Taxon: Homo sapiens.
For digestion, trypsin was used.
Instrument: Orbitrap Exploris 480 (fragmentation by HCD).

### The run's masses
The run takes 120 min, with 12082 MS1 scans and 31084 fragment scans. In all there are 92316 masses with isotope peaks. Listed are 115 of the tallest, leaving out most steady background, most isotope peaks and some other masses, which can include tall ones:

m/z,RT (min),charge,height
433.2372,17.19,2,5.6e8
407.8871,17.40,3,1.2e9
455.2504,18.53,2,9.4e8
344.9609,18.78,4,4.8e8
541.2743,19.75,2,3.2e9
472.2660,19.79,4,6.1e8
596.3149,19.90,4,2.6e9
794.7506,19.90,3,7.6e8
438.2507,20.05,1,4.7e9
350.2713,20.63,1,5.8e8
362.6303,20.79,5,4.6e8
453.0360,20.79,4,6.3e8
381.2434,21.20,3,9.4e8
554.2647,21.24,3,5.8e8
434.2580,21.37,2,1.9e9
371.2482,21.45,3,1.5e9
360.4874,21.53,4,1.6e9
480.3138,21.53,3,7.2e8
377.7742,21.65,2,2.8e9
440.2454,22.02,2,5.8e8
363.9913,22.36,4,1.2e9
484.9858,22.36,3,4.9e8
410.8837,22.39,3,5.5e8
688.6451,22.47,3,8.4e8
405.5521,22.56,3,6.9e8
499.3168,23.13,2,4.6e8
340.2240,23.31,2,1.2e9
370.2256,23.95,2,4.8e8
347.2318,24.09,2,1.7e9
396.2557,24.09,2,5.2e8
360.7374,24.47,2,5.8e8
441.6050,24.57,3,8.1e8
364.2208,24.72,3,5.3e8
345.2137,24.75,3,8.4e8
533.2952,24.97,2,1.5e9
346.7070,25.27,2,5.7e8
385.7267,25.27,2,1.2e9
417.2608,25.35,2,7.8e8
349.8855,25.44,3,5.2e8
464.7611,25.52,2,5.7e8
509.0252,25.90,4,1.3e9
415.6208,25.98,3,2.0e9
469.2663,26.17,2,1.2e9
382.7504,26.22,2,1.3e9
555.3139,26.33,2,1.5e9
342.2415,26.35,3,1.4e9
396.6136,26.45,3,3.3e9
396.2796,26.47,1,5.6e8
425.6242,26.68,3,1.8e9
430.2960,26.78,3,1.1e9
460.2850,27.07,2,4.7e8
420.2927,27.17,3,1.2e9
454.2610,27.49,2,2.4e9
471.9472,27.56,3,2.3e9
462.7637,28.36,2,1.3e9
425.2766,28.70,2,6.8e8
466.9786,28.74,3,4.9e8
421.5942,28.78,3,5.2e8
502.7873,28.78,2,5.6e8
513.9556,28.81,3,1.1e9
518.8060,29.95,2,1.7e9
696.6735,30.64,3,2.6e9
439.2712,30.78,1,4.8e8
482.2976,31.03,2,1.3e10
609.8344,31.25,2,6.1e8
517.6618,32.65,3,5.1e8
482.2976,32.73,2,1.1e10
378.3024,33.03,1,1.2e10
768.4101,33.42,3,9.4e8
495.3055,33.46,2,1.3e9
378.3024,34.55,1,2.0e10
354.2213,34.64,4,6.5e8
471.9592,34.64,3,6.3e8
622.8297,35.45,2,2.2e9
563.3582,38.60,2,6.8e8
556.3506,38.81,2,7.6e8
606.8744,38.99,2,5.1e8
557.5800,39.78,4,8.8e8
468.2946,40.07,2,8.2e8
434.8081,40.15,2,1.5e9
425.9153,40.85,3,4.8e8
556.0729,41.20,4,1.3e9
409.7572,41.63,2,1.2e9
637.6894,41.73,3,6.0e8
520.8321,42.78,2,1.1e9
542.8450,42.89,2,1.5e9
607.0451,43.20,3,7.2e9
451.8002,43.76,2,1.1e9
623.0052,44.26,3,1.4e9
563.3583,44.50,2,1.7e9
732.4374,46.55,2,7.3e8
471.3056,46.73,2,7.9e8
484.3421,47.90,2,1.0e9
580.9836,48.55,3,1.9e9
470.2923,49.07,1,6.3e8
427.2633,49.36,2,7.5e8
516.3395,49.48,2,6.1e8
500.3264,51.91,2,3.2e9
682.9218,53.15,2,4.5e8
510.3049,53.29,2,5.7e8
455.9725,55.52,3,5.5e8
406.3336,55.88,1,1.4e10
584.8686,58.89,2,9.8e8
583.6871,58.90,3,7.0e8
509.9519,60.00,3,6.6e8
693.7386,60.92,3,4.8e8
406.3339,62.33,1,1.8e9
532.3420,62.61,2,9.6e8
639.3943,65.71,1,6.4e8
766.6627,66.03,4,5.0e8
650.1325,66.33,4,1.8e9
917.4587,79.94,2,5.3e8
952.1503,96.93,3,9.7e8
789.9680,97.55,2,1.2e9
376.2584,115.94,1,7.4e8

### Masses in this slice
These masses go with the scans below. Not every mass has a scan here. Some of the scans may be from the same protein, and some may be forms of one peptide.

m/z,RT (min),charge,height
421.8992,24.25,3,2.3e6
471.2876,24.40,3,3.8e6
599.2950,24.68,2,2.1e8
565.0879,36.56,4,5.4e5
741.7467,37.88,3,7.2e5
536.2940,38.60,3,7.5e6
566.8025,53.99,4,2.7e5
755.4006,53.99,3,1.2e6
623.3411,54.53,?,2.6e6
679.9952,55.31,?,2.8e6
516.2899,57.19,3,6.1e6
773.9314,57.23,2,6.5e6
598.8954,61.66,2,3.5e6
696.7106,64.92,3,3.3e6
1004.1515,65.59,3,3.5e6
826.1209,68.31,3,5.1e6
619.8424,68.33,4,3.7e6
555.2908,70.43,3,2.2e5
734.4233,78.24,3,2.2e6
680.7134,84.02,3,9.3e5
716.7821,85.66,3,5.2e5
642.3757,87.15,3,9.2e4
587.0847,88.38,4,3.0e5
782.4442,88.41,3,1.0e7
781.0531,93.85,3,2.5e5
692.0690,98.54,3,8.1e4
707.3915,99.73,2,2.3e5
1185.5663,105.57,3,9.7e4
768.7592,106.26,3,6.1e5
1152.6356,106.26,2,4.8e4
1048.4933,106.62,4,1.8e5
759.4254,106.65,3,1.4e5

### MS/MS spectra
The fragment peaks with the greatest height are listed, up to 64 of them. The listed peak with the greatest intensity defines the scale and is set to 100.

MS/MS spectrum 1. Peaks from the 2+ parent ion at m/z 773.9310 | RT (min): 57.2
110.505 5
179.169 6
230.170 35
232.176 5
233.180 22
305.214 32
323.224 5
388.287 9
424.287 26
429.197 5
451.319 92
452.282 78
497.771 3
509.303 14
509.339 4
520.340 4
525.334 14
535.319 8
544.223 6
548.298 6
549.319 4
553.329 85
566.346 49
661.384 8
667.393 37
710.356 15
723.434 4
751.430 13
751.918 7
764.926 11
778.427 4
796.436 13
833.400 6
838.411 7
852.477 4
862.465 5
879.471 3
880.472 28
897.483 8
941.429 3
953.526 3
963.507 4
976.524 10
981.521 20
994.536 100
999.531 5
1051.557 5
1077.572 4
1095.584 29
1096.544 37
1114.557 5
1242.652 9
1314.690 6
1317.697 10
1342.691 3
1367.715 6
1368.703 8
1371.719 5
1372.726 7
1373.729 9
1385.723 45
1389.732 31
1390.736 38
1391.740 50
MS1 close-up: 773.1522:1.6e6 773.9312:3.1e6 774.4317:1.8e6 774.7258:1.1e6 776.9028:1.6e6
Potential peptides:
* [+304.2071]-FTPTETN[+0.9840]K[+304.2071] (99%)
Protein: Complement component C9 (C9, P02748)
Peaks accounted for: 305.21: tag ion, 424.29: a1, 429.20: internal-TPTE, 451.32: y1, 452.28: b1, 497.77: y6(2+), 525.33: a2, 535.32: b2-H2O, 544.22: internal-PTETN[+0.9840], 548.30: y7(2+), 549.32: y2-NH3, 553.33: b2, 566.35: y2, 667.39: y3, 723.43: a4, 751.43: b4, 764.93: precursor-H2O(2+), 778.43: y4-H2O, 796.44: y4, 852.48: a5, 862.47: b5-H2O, 879.47: y5-H2O, 880.47: b5, 897.48: y5, 953.53: a6, 963.51: b6-H2O, 976.52: y6-H2O, 981.52: b6, 994.54: y6, 1077.57: y7-H2O, 1095.58: y7, 1096.54: b7

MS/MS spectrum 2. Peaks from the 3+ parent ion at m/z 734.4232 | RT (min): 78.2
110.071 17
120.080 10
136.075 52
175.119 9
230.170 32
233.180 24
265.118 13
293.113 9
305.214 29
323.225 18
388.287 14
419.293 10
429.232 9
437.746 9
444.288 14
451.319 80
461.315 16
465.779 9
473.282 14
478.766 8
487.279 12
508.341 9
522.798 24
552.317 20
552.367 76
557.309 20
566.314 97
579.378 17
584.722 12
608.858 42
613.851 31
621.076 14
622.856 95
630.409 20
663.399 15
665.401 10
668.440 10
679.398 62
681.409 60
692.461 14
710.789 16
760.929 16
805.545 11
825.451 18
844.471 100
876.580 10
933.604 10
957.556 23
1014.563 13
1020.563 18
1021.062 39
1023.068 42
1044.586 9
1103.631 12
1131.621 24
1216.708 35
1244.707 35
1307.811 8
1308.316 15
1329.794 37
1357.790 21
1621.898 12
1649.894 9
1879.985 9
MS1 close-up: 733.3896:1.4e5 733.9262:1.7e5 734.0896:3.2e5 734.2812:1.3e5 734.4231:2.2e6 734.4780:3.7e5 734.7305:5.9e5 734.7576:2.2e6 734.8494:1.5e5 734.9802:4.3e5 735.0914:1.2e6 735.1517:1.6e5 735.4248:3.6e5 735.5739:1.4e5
Potential peptides:
* [+304.2071]-RP[+15.9949]WNVASLIYETK[+304.2071] (40%)
* [+304.2071]-RPW[+15.9949]NVASLIYETK[+304.2071] (30%)
Localization is not certain.
Protein: Complement component C9 (C9, P02748), if the peptide is right
Fragments explained for the first candidate: 136.08: imm. Y, 265.12: internal-YE-CO, 293.11: internal-YE, 305.21: tag ion, 429.23: b4-NH3(2+), 437.75: b4(2+), 451.32: y1, 461.32: b1, 478.77: b5-NH3(2+), 487.28: b5(2+), 522.80: b6(2+), 552.37: y2, 557.31: b7-H2O(2+), 566.31: b7(2+), 613.85: b8-H2O(2+), 622.86: b8(2+), 663.40: y3-H2O, 679.40: b9(2+), 681.41: y3, 760.93: b10(2+), 825.45: b11(2+), 844.47: y4, 957.56: y5, 1044.59: b6, 1103.63: a7, 1131.62: b7, 1216.71: a8, 1244.71: b8, 1329.79: a9, 1357.79: b9, 1621.90: a11, 1649.89: b11

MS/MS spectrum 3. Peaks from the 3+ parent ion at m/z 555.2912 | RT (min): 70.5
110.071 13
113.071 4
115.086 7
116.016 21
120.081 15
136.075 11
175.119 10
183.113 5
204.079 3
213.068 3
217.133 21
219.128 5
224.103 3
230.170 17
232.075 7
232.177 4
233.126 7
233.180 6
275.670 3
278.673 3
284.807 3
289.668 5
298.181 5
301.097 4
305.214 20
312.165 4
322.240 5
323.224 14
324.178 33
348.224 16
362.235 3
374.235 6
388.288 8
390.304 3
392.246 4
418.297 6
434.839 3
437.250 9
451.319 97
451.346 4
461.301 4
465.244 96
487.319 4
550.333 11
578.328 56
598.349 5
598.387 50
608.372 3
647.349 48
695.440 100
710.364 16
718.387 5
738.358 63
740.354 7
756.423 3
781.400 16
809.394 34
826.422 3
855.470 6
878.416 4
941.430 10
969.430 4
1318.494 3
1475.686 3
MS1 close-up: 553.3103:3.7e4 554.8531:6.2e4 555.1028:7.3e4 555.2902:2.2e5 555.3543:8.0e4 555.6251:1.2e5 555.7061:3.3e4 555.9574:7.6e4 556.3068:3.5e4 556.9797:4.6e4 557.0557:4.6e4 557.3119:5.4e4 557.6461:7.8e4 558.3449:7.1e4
Potential peptides:
* [+304.2071]-C[+57.0215]LC[+57.0215]AC[+57.0215]PFK[+304.2071] (99%)
Protein: Complement component C9 (C9, P02748)
Peaks accounted for: 120.08: imm. F, 204.08: internal-C[+57.0215]A-CO, 232.08: internal-C[+57.0215]A, 305.21: tag ion, 348.22: y3(2+), 437.25: a1, 451.32: y1, 465.24: b1, 550.33: a2, 578.33: b2, 598.39: y2, 695.44: y3, 710.36: a3, 738.36: b3, 781.40: a4, 809.39: b4, 855.47: y4, 941.43: a5, 969.43: b5

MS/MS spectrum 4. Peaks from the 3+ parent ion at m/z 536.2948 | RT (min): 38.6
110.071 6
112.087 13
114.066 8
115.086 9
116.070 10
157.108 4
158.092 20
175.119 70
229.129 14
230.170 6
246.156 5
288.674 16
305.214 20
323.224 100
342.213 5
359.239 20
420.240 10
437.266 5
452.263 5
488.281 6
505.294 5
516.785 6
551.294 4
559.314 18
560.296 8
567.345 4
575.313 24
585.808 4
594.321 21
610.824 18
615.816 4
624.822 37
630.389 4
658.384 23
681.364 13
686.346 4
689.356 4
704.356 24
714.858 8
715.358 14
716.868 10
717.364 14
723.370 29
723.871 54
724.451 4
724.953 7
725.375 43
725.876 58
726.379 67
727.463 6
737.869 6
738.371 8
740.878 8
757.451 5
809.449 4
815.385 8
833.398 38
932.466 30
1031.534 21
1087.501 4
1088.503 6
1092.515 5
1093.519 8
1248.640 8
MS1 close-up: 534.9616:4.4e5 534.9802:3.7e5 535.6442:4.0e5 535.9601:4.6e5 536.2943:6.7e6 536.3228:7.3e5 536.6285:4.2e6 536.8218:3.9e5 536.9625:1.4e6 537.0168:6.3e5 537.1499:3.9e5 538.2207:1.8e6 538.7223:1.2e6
Potential peptides:
* [+304.2071]-DRVVEESELAR (99%)
Protein: Complement component C9 (C9, P02748)
Peaks accounted for: 112.09: imm. R-NH3, 157.11: y1-H2O, 158.09: y1-NH3, 175.12: y1, 229.13: y2-NH3, 246.16: y2, 288.67: b2(2+), 305.21: tag ion, 342.21: y3-NH3, 359.24: y3, 420.24: b1, 452.26: b5(2+), 488.28: y4, 516.79: b6(2+), 551.29: b7-H2O(2+), 559.31: b2-NH3, 560.30: b7(2+), 575.31: y5, 585.81: y10-NH3(2+), 594.32: y10(2+), 615.82: b8-H2O(2+), 624.82: b8(2+), 658.38: b3-NH3, 681.36: b9(2+), 686.35: y6-H2O, 704.36: y6, 757.45: b4-NH3, 815.39: y7-H2O, 833.40: y7, 932.47: y8, 1031.53: y9, 1248.64: b8

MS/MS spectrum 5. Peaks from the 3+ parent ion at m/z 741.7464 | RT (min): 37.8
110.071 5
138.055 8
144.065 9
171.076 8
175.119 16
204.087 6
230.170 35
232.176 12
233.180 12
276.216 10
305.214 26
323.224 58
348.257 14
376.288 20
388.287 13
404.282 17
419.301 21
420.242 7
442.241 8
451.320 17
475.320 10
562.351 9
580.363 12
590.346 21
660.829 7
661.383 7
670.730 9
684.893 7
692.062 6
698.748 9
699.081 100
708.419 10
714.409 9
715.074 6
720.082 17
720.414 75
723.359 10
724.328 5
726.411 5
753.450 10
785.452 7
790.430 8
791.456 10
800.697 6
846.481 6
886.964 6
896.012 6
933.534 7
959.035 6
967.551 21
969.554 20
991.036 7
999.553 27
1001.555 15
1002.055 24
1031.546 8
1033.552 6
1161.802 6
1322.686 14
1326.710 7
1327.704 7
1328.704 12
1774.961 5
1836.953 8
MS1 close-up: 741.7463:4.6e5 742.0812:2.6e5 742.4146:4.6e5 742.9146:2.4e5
Potential peptides:
* [+304.2071]-VADAM[+15.9949]K[+304.2071]QM[+15.9949]QEK[+304.2071] (90%)
Protein: Synaptic vesicle membrane protein VAT-1 homolog (VAT1, Q99536)
Peaks accounted for: 305.21: tag ion, 376.29: a1, 404.28: b1, 451.32: y1, 475.32: b2, 562.35: a3, 580.36: y2, 590.35: b3, 661.38: b4, 684.89: b7(2+), 708.42: y3, 720.41: precursor-CH4SO(3+), 791.46: y4-CH4SO, 886.96: b10(2+)

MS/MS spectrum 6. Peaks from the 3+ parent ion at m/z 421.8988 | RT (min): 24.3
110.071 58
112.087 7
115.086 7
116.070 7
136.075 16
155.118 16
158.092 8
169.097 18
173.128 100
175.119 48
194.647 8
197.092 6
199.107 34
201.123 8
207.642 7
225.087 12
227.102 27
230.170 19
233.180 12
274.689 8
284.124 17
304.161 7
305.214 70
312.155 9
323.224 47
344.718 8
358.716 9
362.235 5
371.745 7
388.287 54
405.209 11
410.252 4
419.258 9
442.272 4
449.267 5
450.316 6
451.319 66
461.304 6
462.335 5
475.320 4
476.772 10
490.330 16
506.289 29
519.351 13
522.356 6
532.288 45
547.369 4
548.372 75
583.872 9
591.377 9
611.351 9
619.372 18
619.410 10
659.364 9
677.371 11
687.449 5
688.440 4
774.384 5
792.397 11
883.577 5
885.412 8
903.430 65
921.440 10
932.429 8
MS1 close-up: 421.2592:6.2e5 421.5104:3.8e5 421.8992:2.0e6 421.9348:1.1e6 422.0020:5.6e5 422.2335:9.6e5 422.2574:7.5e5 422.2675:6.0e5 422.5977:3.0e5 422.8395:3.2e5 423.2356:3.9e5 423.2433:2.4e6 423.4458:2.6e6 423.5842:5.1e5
Potential peptides: no peptide assigned

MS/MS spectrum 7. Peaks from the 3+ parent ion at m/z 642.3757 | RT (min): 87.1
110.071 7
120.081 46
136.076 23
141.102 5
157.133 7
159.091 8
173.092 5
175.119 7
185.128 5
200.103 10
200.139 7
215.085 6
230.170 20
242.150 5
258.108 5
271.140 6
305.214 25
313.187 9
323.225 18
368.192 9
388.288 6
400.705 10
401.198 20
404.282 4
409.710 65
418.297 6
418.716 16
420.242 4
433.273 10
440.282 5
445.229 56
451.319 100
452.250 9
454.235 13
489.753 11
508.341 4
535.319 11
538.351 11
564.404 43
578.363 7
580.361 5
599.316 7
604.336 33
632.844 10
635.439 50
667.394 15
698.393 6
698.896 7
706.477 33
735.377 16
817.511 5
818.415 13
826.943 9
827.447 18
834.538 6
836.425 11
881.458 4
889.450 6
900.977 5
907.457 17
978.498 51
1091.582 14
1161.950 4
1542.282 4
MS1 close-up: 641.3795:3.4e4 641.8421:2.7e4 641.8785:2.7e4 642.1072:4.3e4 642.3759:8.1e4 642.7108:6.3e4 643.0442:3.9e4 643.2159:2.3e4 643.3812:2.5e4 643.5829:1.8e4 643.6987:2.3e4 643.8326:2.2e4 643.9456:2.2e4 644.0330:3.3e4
Potential peptides:
* [+304.2071]-QGNMTAALQAALK[+304.2071] (99%)
Protein: Actin-related protein 2/3 complex subunit 5 (ARPC5, O15511)
Peaks accounted for: 157.13: internal-AL-CO, 173.09: internal-TA, 185.13: internal-AL, 200.10: internal-QA, 242.15: internal-LQ, 271.14: internal-QAA, 305.21: tag ion, 313.19: internal-ALQ, 433.27: b1, 451.32: y1, 564.40: y2, 604.34: b3, 635.44: y3, 706.48: y4, 735.38: b4, 817.51: y5-NH3, 818.42: b5-H2O, 834.54: y5, 836.43: b5, 889.45: b6-H2O, 907.46: b6, 978.50: b7, 1091.58: b8

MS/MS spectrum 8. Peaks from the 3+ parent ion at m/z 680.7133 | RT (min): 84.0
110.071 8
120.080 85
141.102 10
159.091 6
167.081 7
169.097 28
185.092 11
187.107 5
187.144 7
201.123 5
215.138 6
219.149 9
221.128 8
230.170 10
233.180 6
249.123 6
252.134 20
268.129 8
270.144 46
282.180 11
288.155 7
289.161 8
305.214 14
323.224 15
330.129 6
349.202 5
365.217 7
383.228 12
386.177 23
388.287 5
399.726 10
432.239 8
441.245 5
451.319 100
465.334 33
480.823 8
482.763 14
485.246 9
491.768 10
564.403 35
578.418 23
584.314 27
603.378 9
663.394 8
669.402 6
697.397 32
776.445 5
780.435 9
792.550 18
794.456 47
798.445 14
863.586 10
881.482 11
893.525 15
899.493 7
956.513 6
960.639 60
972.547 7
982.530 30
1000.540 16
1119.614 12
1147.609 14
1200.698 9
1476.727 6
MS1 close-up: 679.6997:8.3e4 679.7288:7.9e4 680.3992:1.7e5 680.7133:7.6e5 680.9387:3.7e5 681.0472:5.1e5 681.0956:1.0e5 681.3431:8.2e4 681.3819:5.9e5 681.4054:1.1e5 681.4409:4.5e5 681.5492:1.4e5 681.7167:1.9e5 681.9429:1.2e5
Potential peptides:
* NRDVVLTTTFVDDIK[+304.2071] (99%)
Protein: Complement component C9 (C9, P02748)
Peaks accounted for: 120.08: imm. F, 187.14: internal-LT-CO, 215.14: internal-LT, 221.13: internal-TF-CO, 249.12: internal-TF, 305.21: tag ion, 330.13: internal-VDD, 349.20: b6(2+), 386.18: b3, 399.73: b7(2+), 441.25: b8-H2O(2+), 451.32: y1, 485.25: b4, 491.77: b9-H2O(2+), 564.40: y2, 584.31: b5, 669.40: a6, 697.40: b6, 776.45: y4-H2O, 780.44: b7-H2O, 794.46: y4, 798.45: b7, 881.48: b8-H2O, 893.53: y5, 899.49: b8, 972.55: a9, 982.53: b9-H2O, 1000.54: b9, 1119.61: a10, 1147.61: b10, 1476.73: b13

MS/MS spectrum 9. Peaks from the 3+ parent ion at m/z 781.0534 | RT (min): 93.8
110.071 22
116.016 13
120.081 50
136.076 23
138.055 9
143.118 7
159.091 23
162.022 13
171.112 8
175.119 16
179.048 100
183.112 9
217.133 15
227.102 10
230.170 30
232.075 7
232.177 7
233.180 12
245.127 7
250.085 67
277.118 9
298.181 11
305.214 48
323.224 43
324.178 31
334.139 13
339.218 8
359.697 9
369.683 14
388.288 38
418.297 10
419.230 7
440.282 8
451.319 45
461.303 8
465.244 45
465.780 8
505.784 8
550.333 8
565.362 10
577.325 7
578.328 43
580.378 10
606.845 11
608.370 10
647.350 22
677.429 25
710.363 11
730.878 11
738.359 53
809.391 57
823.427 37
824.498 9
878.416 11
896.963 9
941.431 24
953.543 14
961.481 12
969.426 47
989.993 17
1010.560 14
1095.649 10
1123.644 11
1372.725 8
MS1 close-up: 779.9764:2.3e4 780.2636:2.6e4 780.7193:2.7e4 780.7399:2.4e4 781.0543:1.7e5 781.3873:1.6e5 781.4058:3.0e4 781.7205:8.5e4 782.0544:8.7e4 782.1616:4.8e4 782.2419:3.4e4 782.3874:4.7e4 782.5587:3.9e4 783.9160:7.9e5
Relative to scan 3, this peptide measures about 677.29 Da heavier. Shared peaks include scan 3's b1, b2, b3, b4 and b5. Shifted by that mass: that scan's y3 to 1372.73 (y9 here).
Potential peptides:
* [+304.2071]-C[+57.0215]LC[+57.0215]AC[+57.0215]PFK[+304.2071]FEGIAC[+57.0215] (99%)
Protein: Complement component C9 (C9, P02748)
Peaks accounted for: 120.08: imm. F, 143.12: internal-GI-CO, 171.11: internal-GI, 179.05: y1, 217.13: internal-PF-CO, 232.08: y2-H2O, 245.13: internal-PF, 250.09: y2, 277.12: internal-FE, 305.21: tag ion, 334.14: internal-FEG, 465.24: b1, 550.33: a2, 578.33: b2, 580.38: internal-FK[+304.2071], 677.43: internal-PFK[+304.2071], 710.36: a3, 738.36: b3, 809.39: b4, 823.43: b8(2+), 824.50: internal-PFK[+304.2071]F, 896.96: b9(2+), 941.43: a5, 953.54: internal-PFK[+304.2071]FE, 961.48: b10(2+), 969.43: b5, 989.99: b11(2+), 1010.56: internal-PFK[+304.2071]FEG, 1372.73: y9

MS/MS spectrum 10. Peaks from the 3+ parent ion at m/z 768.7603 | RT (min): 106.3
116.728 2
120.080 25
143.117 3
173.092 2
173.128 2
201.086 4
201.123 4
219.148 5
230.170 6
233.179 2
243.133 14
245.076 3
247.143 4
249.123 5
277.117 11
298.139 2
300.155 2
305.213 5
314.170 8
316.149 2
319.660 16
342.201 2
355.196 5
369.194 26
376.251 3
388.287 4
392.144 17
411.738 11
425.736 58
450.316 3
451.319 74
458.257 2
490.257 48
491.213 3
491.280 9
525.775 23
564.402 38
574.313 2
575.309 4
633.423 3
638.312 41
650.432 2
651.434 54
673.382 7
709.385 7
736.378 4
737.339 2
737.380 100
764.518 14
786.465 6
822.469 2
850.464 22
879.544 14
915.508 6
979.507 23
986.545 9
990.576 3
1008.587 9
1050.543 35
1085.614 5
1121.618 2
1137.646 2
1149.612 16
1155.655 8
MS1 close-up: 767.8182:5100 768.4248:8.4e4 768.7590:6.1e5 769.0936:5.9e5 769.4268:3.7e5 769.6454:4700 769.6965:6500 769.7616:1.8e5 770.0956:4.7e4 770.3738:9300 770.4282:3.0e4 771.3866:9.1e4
Potential peptides:
* [+304.2071]-ADM[+15.9949]VIEAVFEDLSLK[+304.2071] (99%)
Protein: Trifunctional enzyme subunit alpha, mitochondrial (HADHA, P40939)
Peaks accounted for: 120.08: imm. F, 173.09: internal-EA-CO, 173.13: internal-LS-CO, 201.09: internal-EA, 201.12: internal-LS, 219.15: internal-VF-CO, 243.13: internal-IE, 245.08: internal-ED, 247.14: internal-VF, 249.12: internal-FE-CO, 277.12: internal-FE, 298.14: internal-DLS-H2O, 300.16: internal-EAV, 305.21: tag ion, 314.17: internal-IEA, 316.15: internal-DLS, 342.20: internal-VIE, 376.25: b1, 392.14: internal-FED, 451.32: y1, 491.21: internal-VFED, 491.28: b2, 564.40: y2, 574.31: b3-CH4SO, 633.42: y3-H2O, 638.31: b3, 651.43: y3, 673.38: b4-CH4SO, 709.39: a4, 737.38: b4, 764.52: y4, 786.47: b5-CH4SO, 822.47: a5, 850.46: b5, 879.54: y5, 915.51: b6-CH4SO, 979.51: b6, 986.55: b7-CH4SO, 990.58: y6-H2O, 1008.59: y6, 1050.54: b7, 1085.61: b8-CH4SO, 1121.62: a8, 1137.65: y7-H2O, 1149.61: b8, 1155.66: y7

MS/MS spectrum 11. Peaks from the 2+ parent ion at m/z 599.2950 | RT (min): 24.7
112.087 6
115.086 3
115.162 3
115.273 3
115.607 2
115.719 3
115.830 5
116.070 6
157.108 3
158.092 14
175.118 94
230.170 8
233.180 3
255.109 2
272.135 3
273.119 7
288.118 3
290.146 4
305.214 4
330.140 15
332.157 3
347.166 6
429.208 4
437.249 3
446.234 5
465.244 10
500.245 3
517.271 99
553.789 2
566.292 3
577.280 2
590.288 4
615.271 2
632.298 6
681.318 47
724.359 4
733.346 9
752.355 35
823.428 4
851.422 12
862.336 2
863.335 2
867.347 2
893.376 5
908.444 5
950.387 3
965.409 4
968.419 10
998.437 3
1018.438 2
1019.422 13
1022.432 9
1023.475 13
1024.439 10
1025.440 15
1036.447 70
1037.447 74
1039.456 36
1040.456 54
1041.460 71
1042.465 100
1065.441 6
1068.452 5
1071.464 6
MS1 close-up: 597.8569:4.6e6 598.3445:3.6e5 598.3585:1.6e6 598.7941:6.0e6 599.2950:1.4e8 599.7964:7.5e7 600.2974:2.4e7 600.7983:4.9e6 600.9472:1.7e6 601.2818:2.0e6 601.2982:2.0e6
Potential peptides:
* [+304.2071]-C[+57.0215]TDAVGDR (99%)
Protein: Complement component C9 (C9, P02748)
Peaks accounted for: 112.09: imm. R-NH3, 157.11: y1-H2O, 158.09: y1-NH3, 175.12: y1, 272.14: y2-H2O, 273.12: y2-NH3, 288.12: internal-TDA, 290.15: y2, 305.21: tag ion, 330.14: y3-NH3, 347.17: y3, 429.21: y4-NH3, 437.25: a1, 446.23: y4, 465.24: b1, 500.25: y5-NH3, 517.27: y5, 566.29: b2, 590.29: precursor-H2O(2+), 615.27: y6-NH3, 632.30: y6, 681.32: b3, 724.36: a4, 733.35: y7, 752.36: b4, 823.43: a5, 851.42: b5, 908.44: b6, 1023.48: b7

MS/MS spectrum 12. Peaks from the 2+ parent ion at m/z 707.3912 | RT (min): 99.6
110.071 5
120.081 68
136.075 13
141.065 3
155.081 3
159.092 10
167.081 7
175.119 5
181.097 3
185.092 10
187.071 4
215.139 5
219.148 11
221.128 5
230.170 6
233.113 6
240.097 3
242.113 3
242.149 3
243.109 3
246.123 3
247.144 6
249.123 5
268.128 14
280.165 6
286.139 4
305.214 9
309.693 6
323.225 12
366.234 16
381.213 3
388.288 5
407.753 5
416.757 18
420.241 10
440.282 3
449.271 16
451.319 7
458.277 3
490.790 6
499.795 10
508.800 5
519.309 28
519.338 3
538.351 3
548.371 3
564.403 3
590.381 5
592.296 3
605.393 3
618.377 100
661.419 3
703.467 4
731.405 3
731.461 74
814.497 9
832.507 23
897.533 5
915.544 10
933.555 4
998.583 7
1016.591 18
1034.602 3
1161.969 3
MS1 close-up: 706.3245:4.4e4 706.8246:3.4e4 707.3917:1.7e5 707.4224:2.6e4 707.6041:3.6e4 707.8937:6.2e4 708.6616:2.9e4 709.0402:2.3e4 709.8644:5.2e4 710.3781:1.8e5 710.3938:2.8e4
Potential peptides:
* [+304.2071]-DVVLTTTFVD (99%)
Protein: Complement component C9 (C9, P02748)
Peaks accounted for: 120.08: imm. F, 215.14: internal-LT, 219.15: internal-FV-CO, 221.13: internal-TF-CO, 233.11: y2, 247.14: internal-FV, 249.12: internal-TF, 305.21: tag ion, 420.24: b1, 519.31: b2, 590.38: a3, 618.38: b3, 703.47: a4, 731.46: b4, 814.50: b5-H2O, 832.51: b5, 915.54: b6-H2O, 933.56: b6, 1016.59: b7-H2O, 1034.60: b7

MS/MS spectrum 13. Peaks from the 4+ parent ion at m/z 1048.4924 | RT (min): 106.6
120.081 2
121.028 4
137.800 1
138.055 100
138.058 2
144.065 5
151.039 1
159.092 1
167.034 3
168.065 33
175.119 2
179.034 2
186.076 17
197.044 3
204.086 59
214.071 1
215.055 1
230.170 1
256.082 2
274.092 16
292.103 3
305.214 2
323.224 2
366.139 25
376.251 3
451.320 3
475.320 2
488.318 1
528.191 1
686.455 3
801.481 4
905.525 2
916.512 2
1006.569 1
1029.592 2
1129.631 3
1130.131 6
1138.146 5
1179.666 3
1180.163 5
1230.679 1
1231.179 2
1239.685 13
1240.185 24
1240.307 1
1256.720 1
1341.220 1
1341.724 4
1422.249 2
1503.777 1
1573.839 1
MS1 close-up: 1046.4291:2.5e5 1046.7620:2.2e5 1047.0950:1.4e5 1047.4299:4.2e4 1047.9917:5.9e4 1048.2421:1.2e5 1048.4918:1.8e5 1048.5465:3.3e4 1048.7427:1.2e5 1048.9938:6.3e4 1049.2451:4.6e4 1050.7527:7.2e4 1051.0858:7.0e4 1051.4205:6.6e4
Potential peptides:
* [+304.2071]-AVN[+1913.6770]ITSENLIDDVVSLIR at M+2 (90%)
Protein: Complement component C9 (C9, P02748)
Peaks accounted for: 138.06: oxonium HexNAc fragment, 144.07: oxonium HexNAc fragment, 168.07: oxonium HexNAc-2H2O, 175.12: y1, 186.08: oxonium HexNAc-H2O, 204.09: oxonium HexNAc, 274.09: oxonium NeuAc-H2O, 292.10: oxonium NeuAc, 305.21: tag ion, 366.14: oxonium HexHexNAc, 376.25: b1, 475.32: b2, 488.32: y4, 528.19: oxonium Hex2HexNAc, 686.46: y6, 801.48: y7, 916.51: y8, 1029.59: y9, 1138.15: Y0(2+), 1239.69: y11-NH3, 1256.72: y11, 1341.22: Y2(2+), 1341.72: Y2(2+) isotope, 1422.25: Y3(2+), 1573.84: y14

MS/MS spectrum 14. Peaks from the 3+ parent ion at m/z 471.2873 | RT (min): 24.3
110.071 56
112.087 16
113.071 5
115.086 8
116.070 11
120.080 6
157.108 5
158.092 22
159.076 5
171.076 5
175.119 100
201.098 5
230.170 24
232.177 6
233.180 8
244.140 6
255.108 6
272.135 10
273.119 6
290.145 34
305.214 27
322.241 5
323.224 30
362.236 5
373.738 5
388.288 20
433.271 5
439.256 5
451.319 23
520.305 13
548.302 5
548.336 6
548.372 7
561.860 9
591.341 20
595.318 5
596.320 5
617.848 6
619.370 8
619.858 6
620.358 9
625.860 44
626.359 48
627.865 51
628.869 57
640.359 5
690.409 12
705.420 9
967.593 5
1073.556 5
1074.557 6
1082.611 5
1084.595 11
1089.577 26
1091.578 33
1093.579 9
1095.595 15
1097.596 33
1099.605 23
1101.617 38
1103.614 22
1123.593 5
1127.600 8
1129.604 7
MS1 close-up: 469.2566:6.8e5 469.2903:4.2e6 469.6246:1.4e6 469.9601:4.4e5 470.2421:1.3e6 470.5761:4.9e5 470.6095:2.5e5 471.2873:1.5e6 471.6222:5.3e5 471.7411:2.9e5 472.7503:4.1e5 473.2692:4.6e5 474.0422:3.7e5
Potential peptides:
* [+304.2071]-SQAVK[+304.2071]DR (95%)
Protein: Actin-related protein 2/3 complex subunit 5 (ARPC5, O15511)
Peaks accounted for: 112.09: imm. R-NH3, 157.11: y1-H2O, 158.09: y1-NH3, 175.12: y1, 272.14: y2-H2O, 273.12: y2-NH3, 290.15: y2, 305.21: tag ion, 520.31: b2, 561.86: b5(2+), 591.34: b3, 619.37: b6(2+), 690.41: b4, 705.42: y3-NH3

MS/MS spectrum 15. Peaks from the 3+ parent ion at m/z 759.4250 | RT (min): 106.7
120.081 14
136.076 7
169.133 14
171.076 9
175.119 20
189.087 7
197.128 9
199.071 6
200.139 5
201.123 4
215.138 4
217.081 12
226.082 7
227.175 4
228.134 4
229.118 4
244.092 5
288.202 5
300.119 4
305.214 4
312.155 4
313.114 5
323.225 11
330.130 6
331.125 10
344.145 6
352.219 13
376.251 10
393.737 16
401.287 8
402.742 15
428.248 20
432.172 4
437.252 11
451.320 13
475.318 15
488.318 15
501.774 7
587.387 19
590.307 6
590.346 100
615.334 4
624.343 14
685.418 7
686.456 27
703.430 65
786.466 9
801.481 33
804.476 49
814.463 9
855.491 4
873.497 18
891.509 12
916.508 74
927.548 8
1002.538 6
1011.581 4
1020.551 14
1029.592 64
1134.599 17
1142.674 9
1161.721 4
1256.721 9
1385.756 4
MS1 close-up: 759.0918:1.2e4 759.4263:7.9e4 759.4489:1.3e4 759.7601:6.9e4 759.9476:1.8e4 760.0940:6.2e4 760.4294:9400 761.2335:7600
Potential peptides:
* [+304.2071]-AVN[+0.9840]ITSENLIDDVVSLIR (99%)
Protein: Complement component C9 (C9, P02748)
Peaks accounted for: 171.08: internal-TS-H2O, 175.12: y1, 189.09: internal-TS, 197.13: internal-IT-H2O, 199.07: internal-SE-H2O, 200.14: internal-NL-CO, 201.12: internal-SL, 215.14: internal-IT, 217.08: internal-SE, 226.08: internal-EN-H2O, 227.18: internal-LI, 228.13: internal-NL, 229.12: internal-N[+0.9840]I, 244.09: internal-EN, 288.20: y2, 305.21: tag ion, 313.11: internal-SEN-H2O, 330.13: internal-DDV, 331.13: internal-SEN, 344.15: internal-IDD, 376.25: b1, 401.29: y3, 432.17: internal-TSEN, 475.32: b2, 488.32: y4, 587.39: y5, 590.35: b3, 685.42: b4-H2O, 686.46: y6, 703.43: b4, 786.47: b5-H2O, 801.48: y7, 804.48: b5, 873.50: b6-H2O, 891.51: b6, 916.51: y8, 1002.54: b7-H2O, 1011.58: y9-H2O, 1020.55: b7, 1029.59: y9, 1134.60: b8, 1142.67: y10, 1256.72: y11, 1385.76: y12

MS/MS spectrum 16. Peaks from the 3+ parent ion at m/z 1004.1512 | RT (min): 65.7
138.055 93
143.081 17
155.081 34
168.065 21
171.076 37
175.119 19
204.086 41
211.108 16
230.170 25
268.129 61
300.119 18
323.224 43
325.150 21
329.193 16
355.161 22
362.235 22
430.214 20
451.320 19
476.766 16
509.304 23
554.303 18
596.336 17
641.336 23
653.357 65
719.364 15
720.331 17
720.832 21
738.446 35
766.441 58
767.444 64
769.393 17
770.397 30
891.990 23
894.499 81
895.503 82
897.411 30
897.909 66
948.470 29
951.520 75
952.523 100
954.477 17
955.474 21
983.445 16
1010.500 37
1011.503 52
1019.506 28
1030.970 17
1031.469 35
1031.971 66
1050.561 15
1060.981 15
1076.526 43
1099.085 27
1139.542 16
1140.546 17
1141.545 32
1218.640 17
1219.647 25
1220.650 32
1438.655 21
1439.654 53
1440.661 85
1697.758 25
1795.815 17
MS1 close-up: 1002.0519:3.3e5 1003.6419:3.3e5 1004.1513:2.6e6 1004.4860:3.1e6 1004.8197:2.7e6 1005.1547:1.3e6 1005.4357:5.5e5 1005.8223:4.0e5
Potential peptides: no peptide assigned

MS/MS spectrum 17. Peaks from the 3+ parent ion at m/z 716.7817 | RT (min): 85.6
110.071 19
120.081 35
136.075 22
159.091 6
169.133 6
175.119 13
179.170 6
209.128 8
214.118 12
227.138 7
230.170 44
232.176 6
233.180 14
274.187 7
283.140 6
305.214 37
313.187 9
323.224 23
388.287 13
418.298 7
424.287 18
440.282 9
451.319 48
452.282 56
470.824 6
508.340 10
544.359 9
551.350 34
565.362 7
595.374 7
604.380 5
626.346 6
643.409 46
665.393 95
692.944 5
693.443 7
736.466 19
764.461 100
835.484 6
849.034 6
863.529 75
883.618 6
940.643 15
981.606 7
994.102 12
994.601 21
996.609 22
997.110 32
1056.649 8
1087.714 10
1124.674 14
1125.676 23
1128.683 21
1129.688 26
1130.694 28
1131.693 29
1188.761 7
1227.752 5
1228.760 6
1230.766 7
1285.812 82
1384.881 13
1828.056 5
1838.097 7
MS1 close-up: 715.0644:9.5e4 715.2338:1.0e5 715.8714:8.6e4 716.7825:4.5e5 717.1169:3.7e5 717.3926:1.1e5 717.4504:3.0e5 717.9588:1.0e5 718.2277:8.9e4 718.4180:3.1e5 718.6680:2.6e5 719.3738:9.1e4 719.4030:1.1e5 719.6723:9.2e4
Potential peptides:
* [+304.2071]-FVNVVPTFGK[+304.2071]K[+304.2071] (99%)
Protein: Ubiquitin-like FUBI-ribosomal protein eS30 fusion protein (FAU, P62861)
Peaks accounted for: 120.08: imm. F, 214.12: internal-VN, 305.21: tag ion, 313.19: internal-VNV, 424.29: a1, 451.32: y1, 452.28: b1, 470.82: y3(2+), 544.36: y4(2+), 551.35: b2, 643.41: y6(2+), 665.39: b3, 692.94: y7(2+), 693.44: y7(2+) isotope, 736.47: a4, 764.46: b4, 849.03: y10(2+), 863.53: b5, 883.62: y2, 940.64: y3, 1087.71: y4, 1188.76: y5, 1285.81: y6, 1384.88: y7

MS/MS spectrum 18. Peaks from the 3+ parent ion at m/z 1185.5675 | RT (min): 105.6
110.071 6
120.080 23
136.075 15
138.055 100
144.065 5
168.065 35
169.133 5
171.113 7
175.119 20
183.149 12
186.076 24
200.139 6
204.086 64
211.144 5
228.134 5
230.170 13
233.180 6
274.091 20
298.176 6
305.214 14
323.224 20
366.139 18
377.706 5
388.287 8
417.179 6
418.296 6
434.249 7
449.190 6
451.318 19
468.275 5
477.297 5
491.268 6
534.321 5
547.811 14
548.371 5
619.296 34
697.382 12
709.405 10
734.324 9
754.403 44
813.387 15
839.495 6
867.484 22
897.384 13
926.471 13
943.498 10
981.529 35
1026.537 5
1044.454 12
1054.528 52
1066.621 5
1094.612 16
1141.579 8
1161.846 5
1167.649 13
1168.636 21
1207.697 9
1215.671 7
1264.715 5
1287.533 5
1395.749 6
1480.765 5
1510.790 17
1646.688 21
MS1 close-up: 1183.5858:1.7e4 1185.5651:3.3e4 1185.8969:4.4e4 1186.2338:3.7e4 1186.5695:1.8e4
Potential peptides:
* [+304.2071]-TAGYGINILGMDPLSTPFDNEFYN[+0.9840]GLC[+57.0215]NR (99%)
Protein: Complement component C9 (C9, P02748)
Peaks accounted for: 120.08: imm. F, 136.08: imm. Y, 175.12: y1, 298.18: internal-PLS, 305.21: tag ion, 417.18: internal-LGMD, 449.19: y3, 477.30: b2, 534.32: b3, 619.30: y5, 697.38: b4, 734.32: y6, 754.40: b5, 839.50: a6, 867.48: b6, 897.38: y7, 981.53: b7, 1044.45: y8, 1066.62: a8, 1094.61: b8, 1207.70: b9, 1264.72: b10, 1287.53: y10, 1395.75: b11, 1510.79: b12, 1646.69: y13

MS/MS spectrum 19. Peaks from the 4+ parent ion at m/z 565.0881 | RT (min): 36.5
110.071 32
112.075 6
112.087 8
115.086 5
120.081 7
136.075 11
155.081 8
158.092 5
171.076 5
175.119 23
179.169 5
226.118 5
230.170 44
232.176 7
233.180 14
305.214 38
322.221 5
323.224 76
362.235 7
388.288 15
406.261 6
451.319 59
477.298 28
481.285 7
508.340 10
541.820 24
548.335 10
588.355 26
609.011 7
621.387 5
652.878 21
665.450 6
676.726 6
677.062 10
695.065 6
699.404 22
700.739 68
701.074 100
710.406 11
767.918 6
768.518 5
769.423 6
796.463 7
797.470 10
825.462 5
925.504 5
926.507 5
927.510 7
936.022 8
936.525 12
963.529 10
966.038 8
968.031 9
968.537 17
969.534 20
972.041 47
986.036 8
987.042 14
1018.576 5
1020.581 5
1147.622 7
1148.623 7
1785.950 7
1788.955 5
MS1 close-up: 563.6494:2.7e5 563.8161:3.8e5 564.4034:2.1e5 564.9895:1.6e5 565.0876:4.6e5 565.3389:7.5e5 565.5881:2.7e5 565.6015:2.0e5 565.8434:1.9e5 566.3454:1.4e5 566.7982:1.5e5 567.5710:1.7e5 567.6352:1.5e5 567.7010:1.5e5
Potential peptides:
* [+304.2071]-TK[+304.2071]DEPQRETLK[+304.2071] (99%)
Protein: CD9 antigen (CD9, P21926)
Peaks accounted for: 112.09: imm. R-NH3, 305.21: tag ion, 406.26: b1, 451.32: y1, 477.30: b3(2+), 541.82: b4(2+), 588.36: y7(2+), 652.88: y8(2+), 665.45: y3

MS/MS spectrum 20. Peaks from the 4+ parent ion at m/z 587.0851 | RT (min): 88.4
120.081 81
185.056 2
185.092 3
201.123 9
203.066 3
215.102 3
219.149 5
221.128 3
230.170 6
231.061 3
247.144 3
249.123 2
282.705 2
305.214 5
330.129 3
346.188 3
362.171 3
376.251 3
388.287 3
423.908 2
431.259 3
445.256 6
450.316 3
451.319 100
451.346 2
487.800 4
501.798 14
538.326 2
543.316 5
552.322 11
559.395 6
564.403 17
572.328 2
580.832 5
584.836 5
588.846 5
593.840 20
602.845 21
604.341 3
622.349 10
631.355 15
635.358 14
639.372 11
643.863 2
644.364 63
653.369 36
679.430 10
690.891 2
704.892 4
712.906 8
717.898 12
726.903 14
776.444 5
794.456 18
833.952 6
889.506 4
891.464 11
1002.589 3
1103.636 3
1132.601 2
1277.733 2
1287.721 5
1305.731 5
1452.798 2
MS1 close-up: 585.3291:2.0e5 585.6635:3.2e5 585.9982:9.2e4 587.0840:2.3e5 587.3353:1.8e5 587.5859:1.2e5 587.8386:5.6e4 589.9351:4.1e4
Against scan 8, this peptide measures about 305.19 Da heavier. Recurring here: scan 8's y1, y2 and y4. Moved by the same mass, divided by the ion's charge: scan 8's b5 to 889.51, b6 to 1002.59, b6(2+) to 501.80, b7 to 1103.64, b7(2+) to 552.32.
Potential peptides:
* [+304.2071]-N[+0.9840]RDVVLTTTFVDDIK[+304.2071] (98%)
Protein: Complement component C9 (C9, P02748)
Peaks accounted for: 120.08: imm. F, 203.07: internal-DD-CO, 215.10: internal-DV, 219.15: internal-FV-CO, 221.13: internal-TF-CO, 231.06: internal-DD, 247.14: internal-FV, 249.12: internal-TF, 282.71: y2(2+), 305.21: tag ion, 330.13: internal-VDD, 346.19: b3(2+), 362.17: internal-FVD, 445.26: b5(2+), 451.32: y1, 501.80: b6(2+), 543.32: b7-H2O(2+), 552.32: b7(2+), 564.40: y2, 593.84: b8-H2O(2+), 602.85: b8(2+), 644.36: b9-H2O(2+), 653.37: b9(2+), 679.43: y3, 717.90: b10-H2O(2+), 726.90: b10(2+), 776.44: b11(2+), 794.46: y4, 833.95: b12(2+), 889.51: b5, 891.46: b13(2+), 1002.59: b6, 1103.64: b7, 1277.73: a9, 1287.72: b9-H2O, 1305.73: b9, 1452.80: b10

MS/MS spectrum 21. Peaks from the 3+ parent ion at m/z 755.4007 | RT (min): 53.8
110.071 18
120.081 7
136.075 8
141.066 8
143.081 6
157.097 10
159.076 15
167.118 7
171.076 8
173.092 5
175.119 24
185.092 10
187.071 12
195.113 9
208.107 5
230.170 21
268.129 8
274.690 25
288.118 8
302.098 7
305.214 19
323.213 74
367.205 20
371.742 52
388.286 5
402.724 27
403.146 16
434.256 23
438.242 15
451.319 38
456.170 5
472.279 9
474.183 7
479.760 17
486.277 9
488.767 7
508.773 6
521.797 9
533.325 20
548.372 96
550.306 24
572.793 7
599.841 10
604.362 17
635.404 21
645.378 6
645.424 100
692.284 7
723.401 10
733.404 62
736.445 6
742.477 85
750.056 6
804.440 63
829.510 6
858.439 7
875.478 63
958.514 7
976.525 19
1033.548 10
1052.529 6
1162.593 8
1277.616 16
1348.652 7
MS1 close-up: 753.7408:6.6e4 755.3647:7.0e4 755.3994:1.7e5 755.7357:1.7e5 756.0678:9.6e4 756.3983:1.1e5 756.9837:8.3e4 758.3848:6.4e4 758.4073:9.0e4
Potential peptides:
* [+304.2071]-EVAEAATGEDASSPPPK[+304.2071] (99%)
Protein: Synaptic vesicle membrane protein VAT-1 homolog (VAT1, Q99536)
Peaks accounted for: 141.07: internal-TG-H2O, 143.08: internal-AA, 157.10: internal-SP-CO, 159.08: internal-TG, 167.12: internal-PP-CO, 173.09: internal-AT, 185.09: internal-SP, 187.07: internal-GE, 195.11: internal-PP, 274.69: y2(2+), 288.12: internal-TGE, 302.10: internal-GED, 305.21: tag ion, 323.21: y3(2+), 371.74: y4(2+), 403.15: internal-TGED, 434.26: b1, 451.32: y1, 533.33: b2, 548.37: y2, 604.36: b3, 645.42: y3, 733.40: b4, 742.48: y4, 804.44: b5, 829.51: y5, 875.48: b6, 958.51: b7-H2O, 976.53: b7, 1033.55: b8, 1162.59: b9, 1277.62: b10, 1348.65: b11

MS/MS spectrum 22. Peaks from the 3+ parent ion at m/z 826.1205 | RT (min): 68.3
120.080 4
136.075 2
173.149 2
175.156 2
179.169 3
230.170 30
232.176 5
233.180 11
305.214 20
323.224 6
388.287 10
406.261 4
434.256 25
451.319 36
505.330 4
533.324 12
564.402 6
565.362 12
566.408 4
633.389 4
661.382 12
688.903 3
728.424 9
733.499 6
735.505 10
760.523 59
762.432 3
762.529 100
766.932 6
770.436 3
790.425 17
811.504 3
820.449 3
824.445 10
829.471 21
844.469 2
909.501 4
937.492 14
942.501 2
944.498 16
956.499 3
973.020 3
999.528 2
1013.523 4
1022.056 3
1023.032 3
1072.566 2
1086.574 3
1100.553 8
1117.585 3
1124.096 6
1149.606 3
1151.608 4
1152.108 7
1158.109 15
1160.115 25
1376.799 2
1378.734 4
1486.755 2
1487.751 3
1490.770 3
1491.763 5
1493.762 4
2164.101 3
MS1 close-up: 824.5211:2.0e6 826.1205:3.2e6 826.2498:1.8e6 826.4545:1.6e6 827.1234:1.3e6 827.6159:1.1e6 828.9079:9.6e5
Potential peptides:
* [+304.2071]-EVQEFYK[+304.2071]DTYNK[+304.2071] (99%)
Protein: CD9 antigen (CD9, P21926)
Peaks accounted for: 120.08: imm. F, 136.08: imm. Y, 305.21: tag ion, 406.26: a1, 434.26: b1, 451.32: y1, 505.33: a2, 533.32: b2, 565.36: y2, 633.39: a3, 661.38: b3, 688.90: y6(2+), 728.42: y3, 762.43: a4, 766.93: b7(2+), 770.44: y7(2+), 790.43: b4, 820.45: precursor-NH3(3+), 824.45: b8(2+), 829.47: y4, 909.50: a5, 937.49: b5, 944.50: y5, 956.50: b10(2+), 1013.52: b11(2+), 1022.06: y11(2+), 1072.57: a6, 1100.55: b6, 1376.80: y6

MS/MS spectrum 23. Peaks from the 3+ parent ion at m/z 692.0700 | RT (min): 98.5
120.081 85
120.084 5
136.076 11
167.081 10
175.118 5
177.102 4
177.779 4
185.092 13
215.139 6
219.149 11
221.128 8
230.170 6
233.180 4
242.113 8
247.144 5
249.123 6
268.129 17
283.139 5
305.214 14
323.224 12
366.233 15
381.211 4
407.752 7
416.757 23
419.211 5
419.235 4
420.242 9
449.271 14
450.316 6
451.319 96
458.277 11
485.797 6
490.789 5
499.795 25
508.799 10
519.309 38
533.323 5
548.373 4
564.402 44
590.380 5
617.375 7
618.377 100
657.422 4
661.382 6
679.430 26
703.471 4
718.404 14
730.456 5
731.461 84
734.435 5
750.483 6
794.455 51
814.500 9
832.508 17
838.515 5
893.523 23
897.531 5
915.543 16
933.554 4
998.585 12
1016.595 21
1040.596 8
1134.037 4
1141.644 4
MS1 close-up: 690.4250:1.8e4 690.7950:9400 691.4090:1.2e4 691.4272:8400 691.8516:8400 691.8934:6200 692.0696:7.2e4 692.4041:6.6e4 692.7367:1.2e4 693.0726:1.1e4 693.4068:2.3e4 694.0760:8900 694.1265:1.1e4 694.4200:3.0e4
Compared with scan 8, this peptide measures about 34.07 Da heavier. Shared peaks include scan 8's y1, y2, y4 and y5. Shifted by that mass: scan 8's b3 to 420.24 (b1 here), b4 to 519.31 (b2 here), b5 to 618.38 (b3 here), b6 to 731.46 (b4 here), b7 to 832.51 (b5 here).
Potential peptides:
* [+304.2071]-DVVLTTTFVDDIK[+304.2071] (99%)
Protein: Complement component C9 (C9, P02748)
Peaks accounted for: 120.08: imm. F, 215.14: internal-LT, 219.15: internal-FV-CO, 221.13: internal-TF-CO, 247.14: internal-FV, 249.12: internal-TF, 305.21: tag ion, 420.24: b1, 451.32: y1, 519.31: b2, 564.40: y2, 590.38: a3, 618.38: b3, 679.43: y3, 731.46: b4, 794.46: y4, 814.50: b5-H2O, 832.51: b5, 893.52: y5, 915.54: b6-H2O, 933.55: b6, 1016.60: b7-H2O, 1040.60: y6, 1141.64: y7

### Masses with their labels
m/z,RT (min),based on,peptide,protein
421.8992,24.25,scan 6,not assigned,-
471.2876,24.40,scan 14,[+304.2071]-SQAVK[+304.2071]DR,ARPC5
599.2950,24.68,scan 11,[+304.2071]-C[+57.0215]TDAVGDR,C9
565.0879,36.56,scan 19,[+304.2071]-TK[+304.2071]DEPQRETLK[+304.2071],CD9
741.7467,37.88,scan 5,[+304.2071]-VADAM[+15.9949]K[+304.2071]QM[+15.9949]QEK[+304.2071],VAT1
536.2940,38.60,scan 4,[+304.2071]-DRVVEESELAR,C9
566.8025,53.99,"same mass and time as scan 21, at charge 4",[+304.2071]-EVAEAATGEDASSPPPK[+304.2071],VAT1
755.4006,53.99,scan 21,[+304.2071]-EVAEAATGEDASSPPPK[+304.2071],VAT1
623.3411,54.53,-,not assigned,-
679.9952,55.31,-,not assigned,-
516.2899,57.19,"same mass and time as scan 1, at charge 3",[+304.2071]-FTPTETN[+0.9840]K[+304.2071],C9
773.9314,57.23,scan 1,[+304.2071]-FTPTETN[+0.9840]K[+304.2071],C9
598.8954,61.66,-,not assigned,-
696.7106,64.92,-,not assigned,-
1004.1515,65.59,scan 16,not assigned,-
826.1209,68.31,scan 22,[+304.2071]-EVQEFYK[+304.2071]DTYNK[+304.2071],CD9
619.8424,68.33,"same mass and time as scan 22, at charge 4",[+304.2071]-EVQEFYK[+304.2071]DTYNK[+304.2071],CD9
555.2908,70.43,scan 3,[+304.2071]-C[+57.0215]LC[+57.0215]AC[+57.0215]PFK[+304.2071],C9
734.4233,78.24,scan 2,[+304.2071]-RP[+15.9949]WNVASLIYETK[+304.2071] (only a guess),"C9, if the peptide is right"
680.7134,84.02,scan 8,NRDVVLTTTFVDDIK[+304.2071],C9
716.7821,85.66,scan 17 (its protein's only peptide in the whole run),[+304.2071]-FVNVVPTFGK[+304.2071]K[+304.2071],FAU (rests on one peptide)
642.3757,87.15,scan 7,[+304.2071]-QGNMTAALQAALK[+304.2071],ARPC5
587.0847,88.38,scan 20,[+304.2071]-N[+0.9840]RDVVLTTTFVDDIK[+304.2071],C9
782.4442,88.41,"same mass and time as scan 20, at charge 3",[+304.2071]-N[+0.9840]RDVVLTTTFVDDIK[+304.2071],C9
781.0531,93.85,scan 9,[+304.2071]-C[+57.0215]LC[+57.0215]AC[+57.0215]PFK[+304.2071]FEGIAC[+57.0215],C9
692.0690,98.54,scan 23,[+304.2071]-DVVLTTTFVDDIK[+304.2071],C9
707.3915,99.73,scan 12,[+304.2071]-DVVLTTTFVD,C9
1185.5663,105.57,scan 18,[+304.2071]-TAGYGINILGMDPLSTPFDNEFYN[+0.9840]GLC[+57.0215]NR,C9
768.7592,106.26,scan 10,[+304.2071]-ADM[+15.9949]VIEAVFEDLSLK[+304.2071],HADHA
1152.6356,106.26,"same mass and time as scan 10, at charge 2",[+304.2071]-ADM[+15.9949]VIEAVFEDLSLK[+304.2071],HADHA
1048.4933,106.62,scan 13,[+304.2071]-AVN[+1913.6770]ITSENLIDDVVSLIR at M+2,C9
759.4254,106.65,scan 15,[+304.2071]-AVN[+0.9840]ITSENLIDDVVSLIR,C9

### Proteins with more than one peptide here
- Scans 1, 3, 4, 8, 9, 11, 12, 13, 15, 18, 20 and 23: 10 peptides of Complement component C9 (C9, P02748). These scans cover residues 78-85, 144-183, 243-250, 310-324, 413-430 and 526-539 of its 559 residues. Scan 2 may belong here too.
- Scans 5 and 21: 2 peptides of Synaptic vesicle membrane protein VAT-1 homolog (VAT1, Q99536). These scans cover residues 6-22 and 367-377 of its 393 residues.
- Scans 7 and 14: 2 peptides of Actin-related protein 2/3 complex subunit 5 (ARPC5, O15511). These scans cover residues 48-60 and 68-74 of its 151 residues.
- Scans 19 and 22: 2 peptides of CD9 antigen (CD9, P21926). These scans cover residues 120-131 and 134-144 of its 228 residues.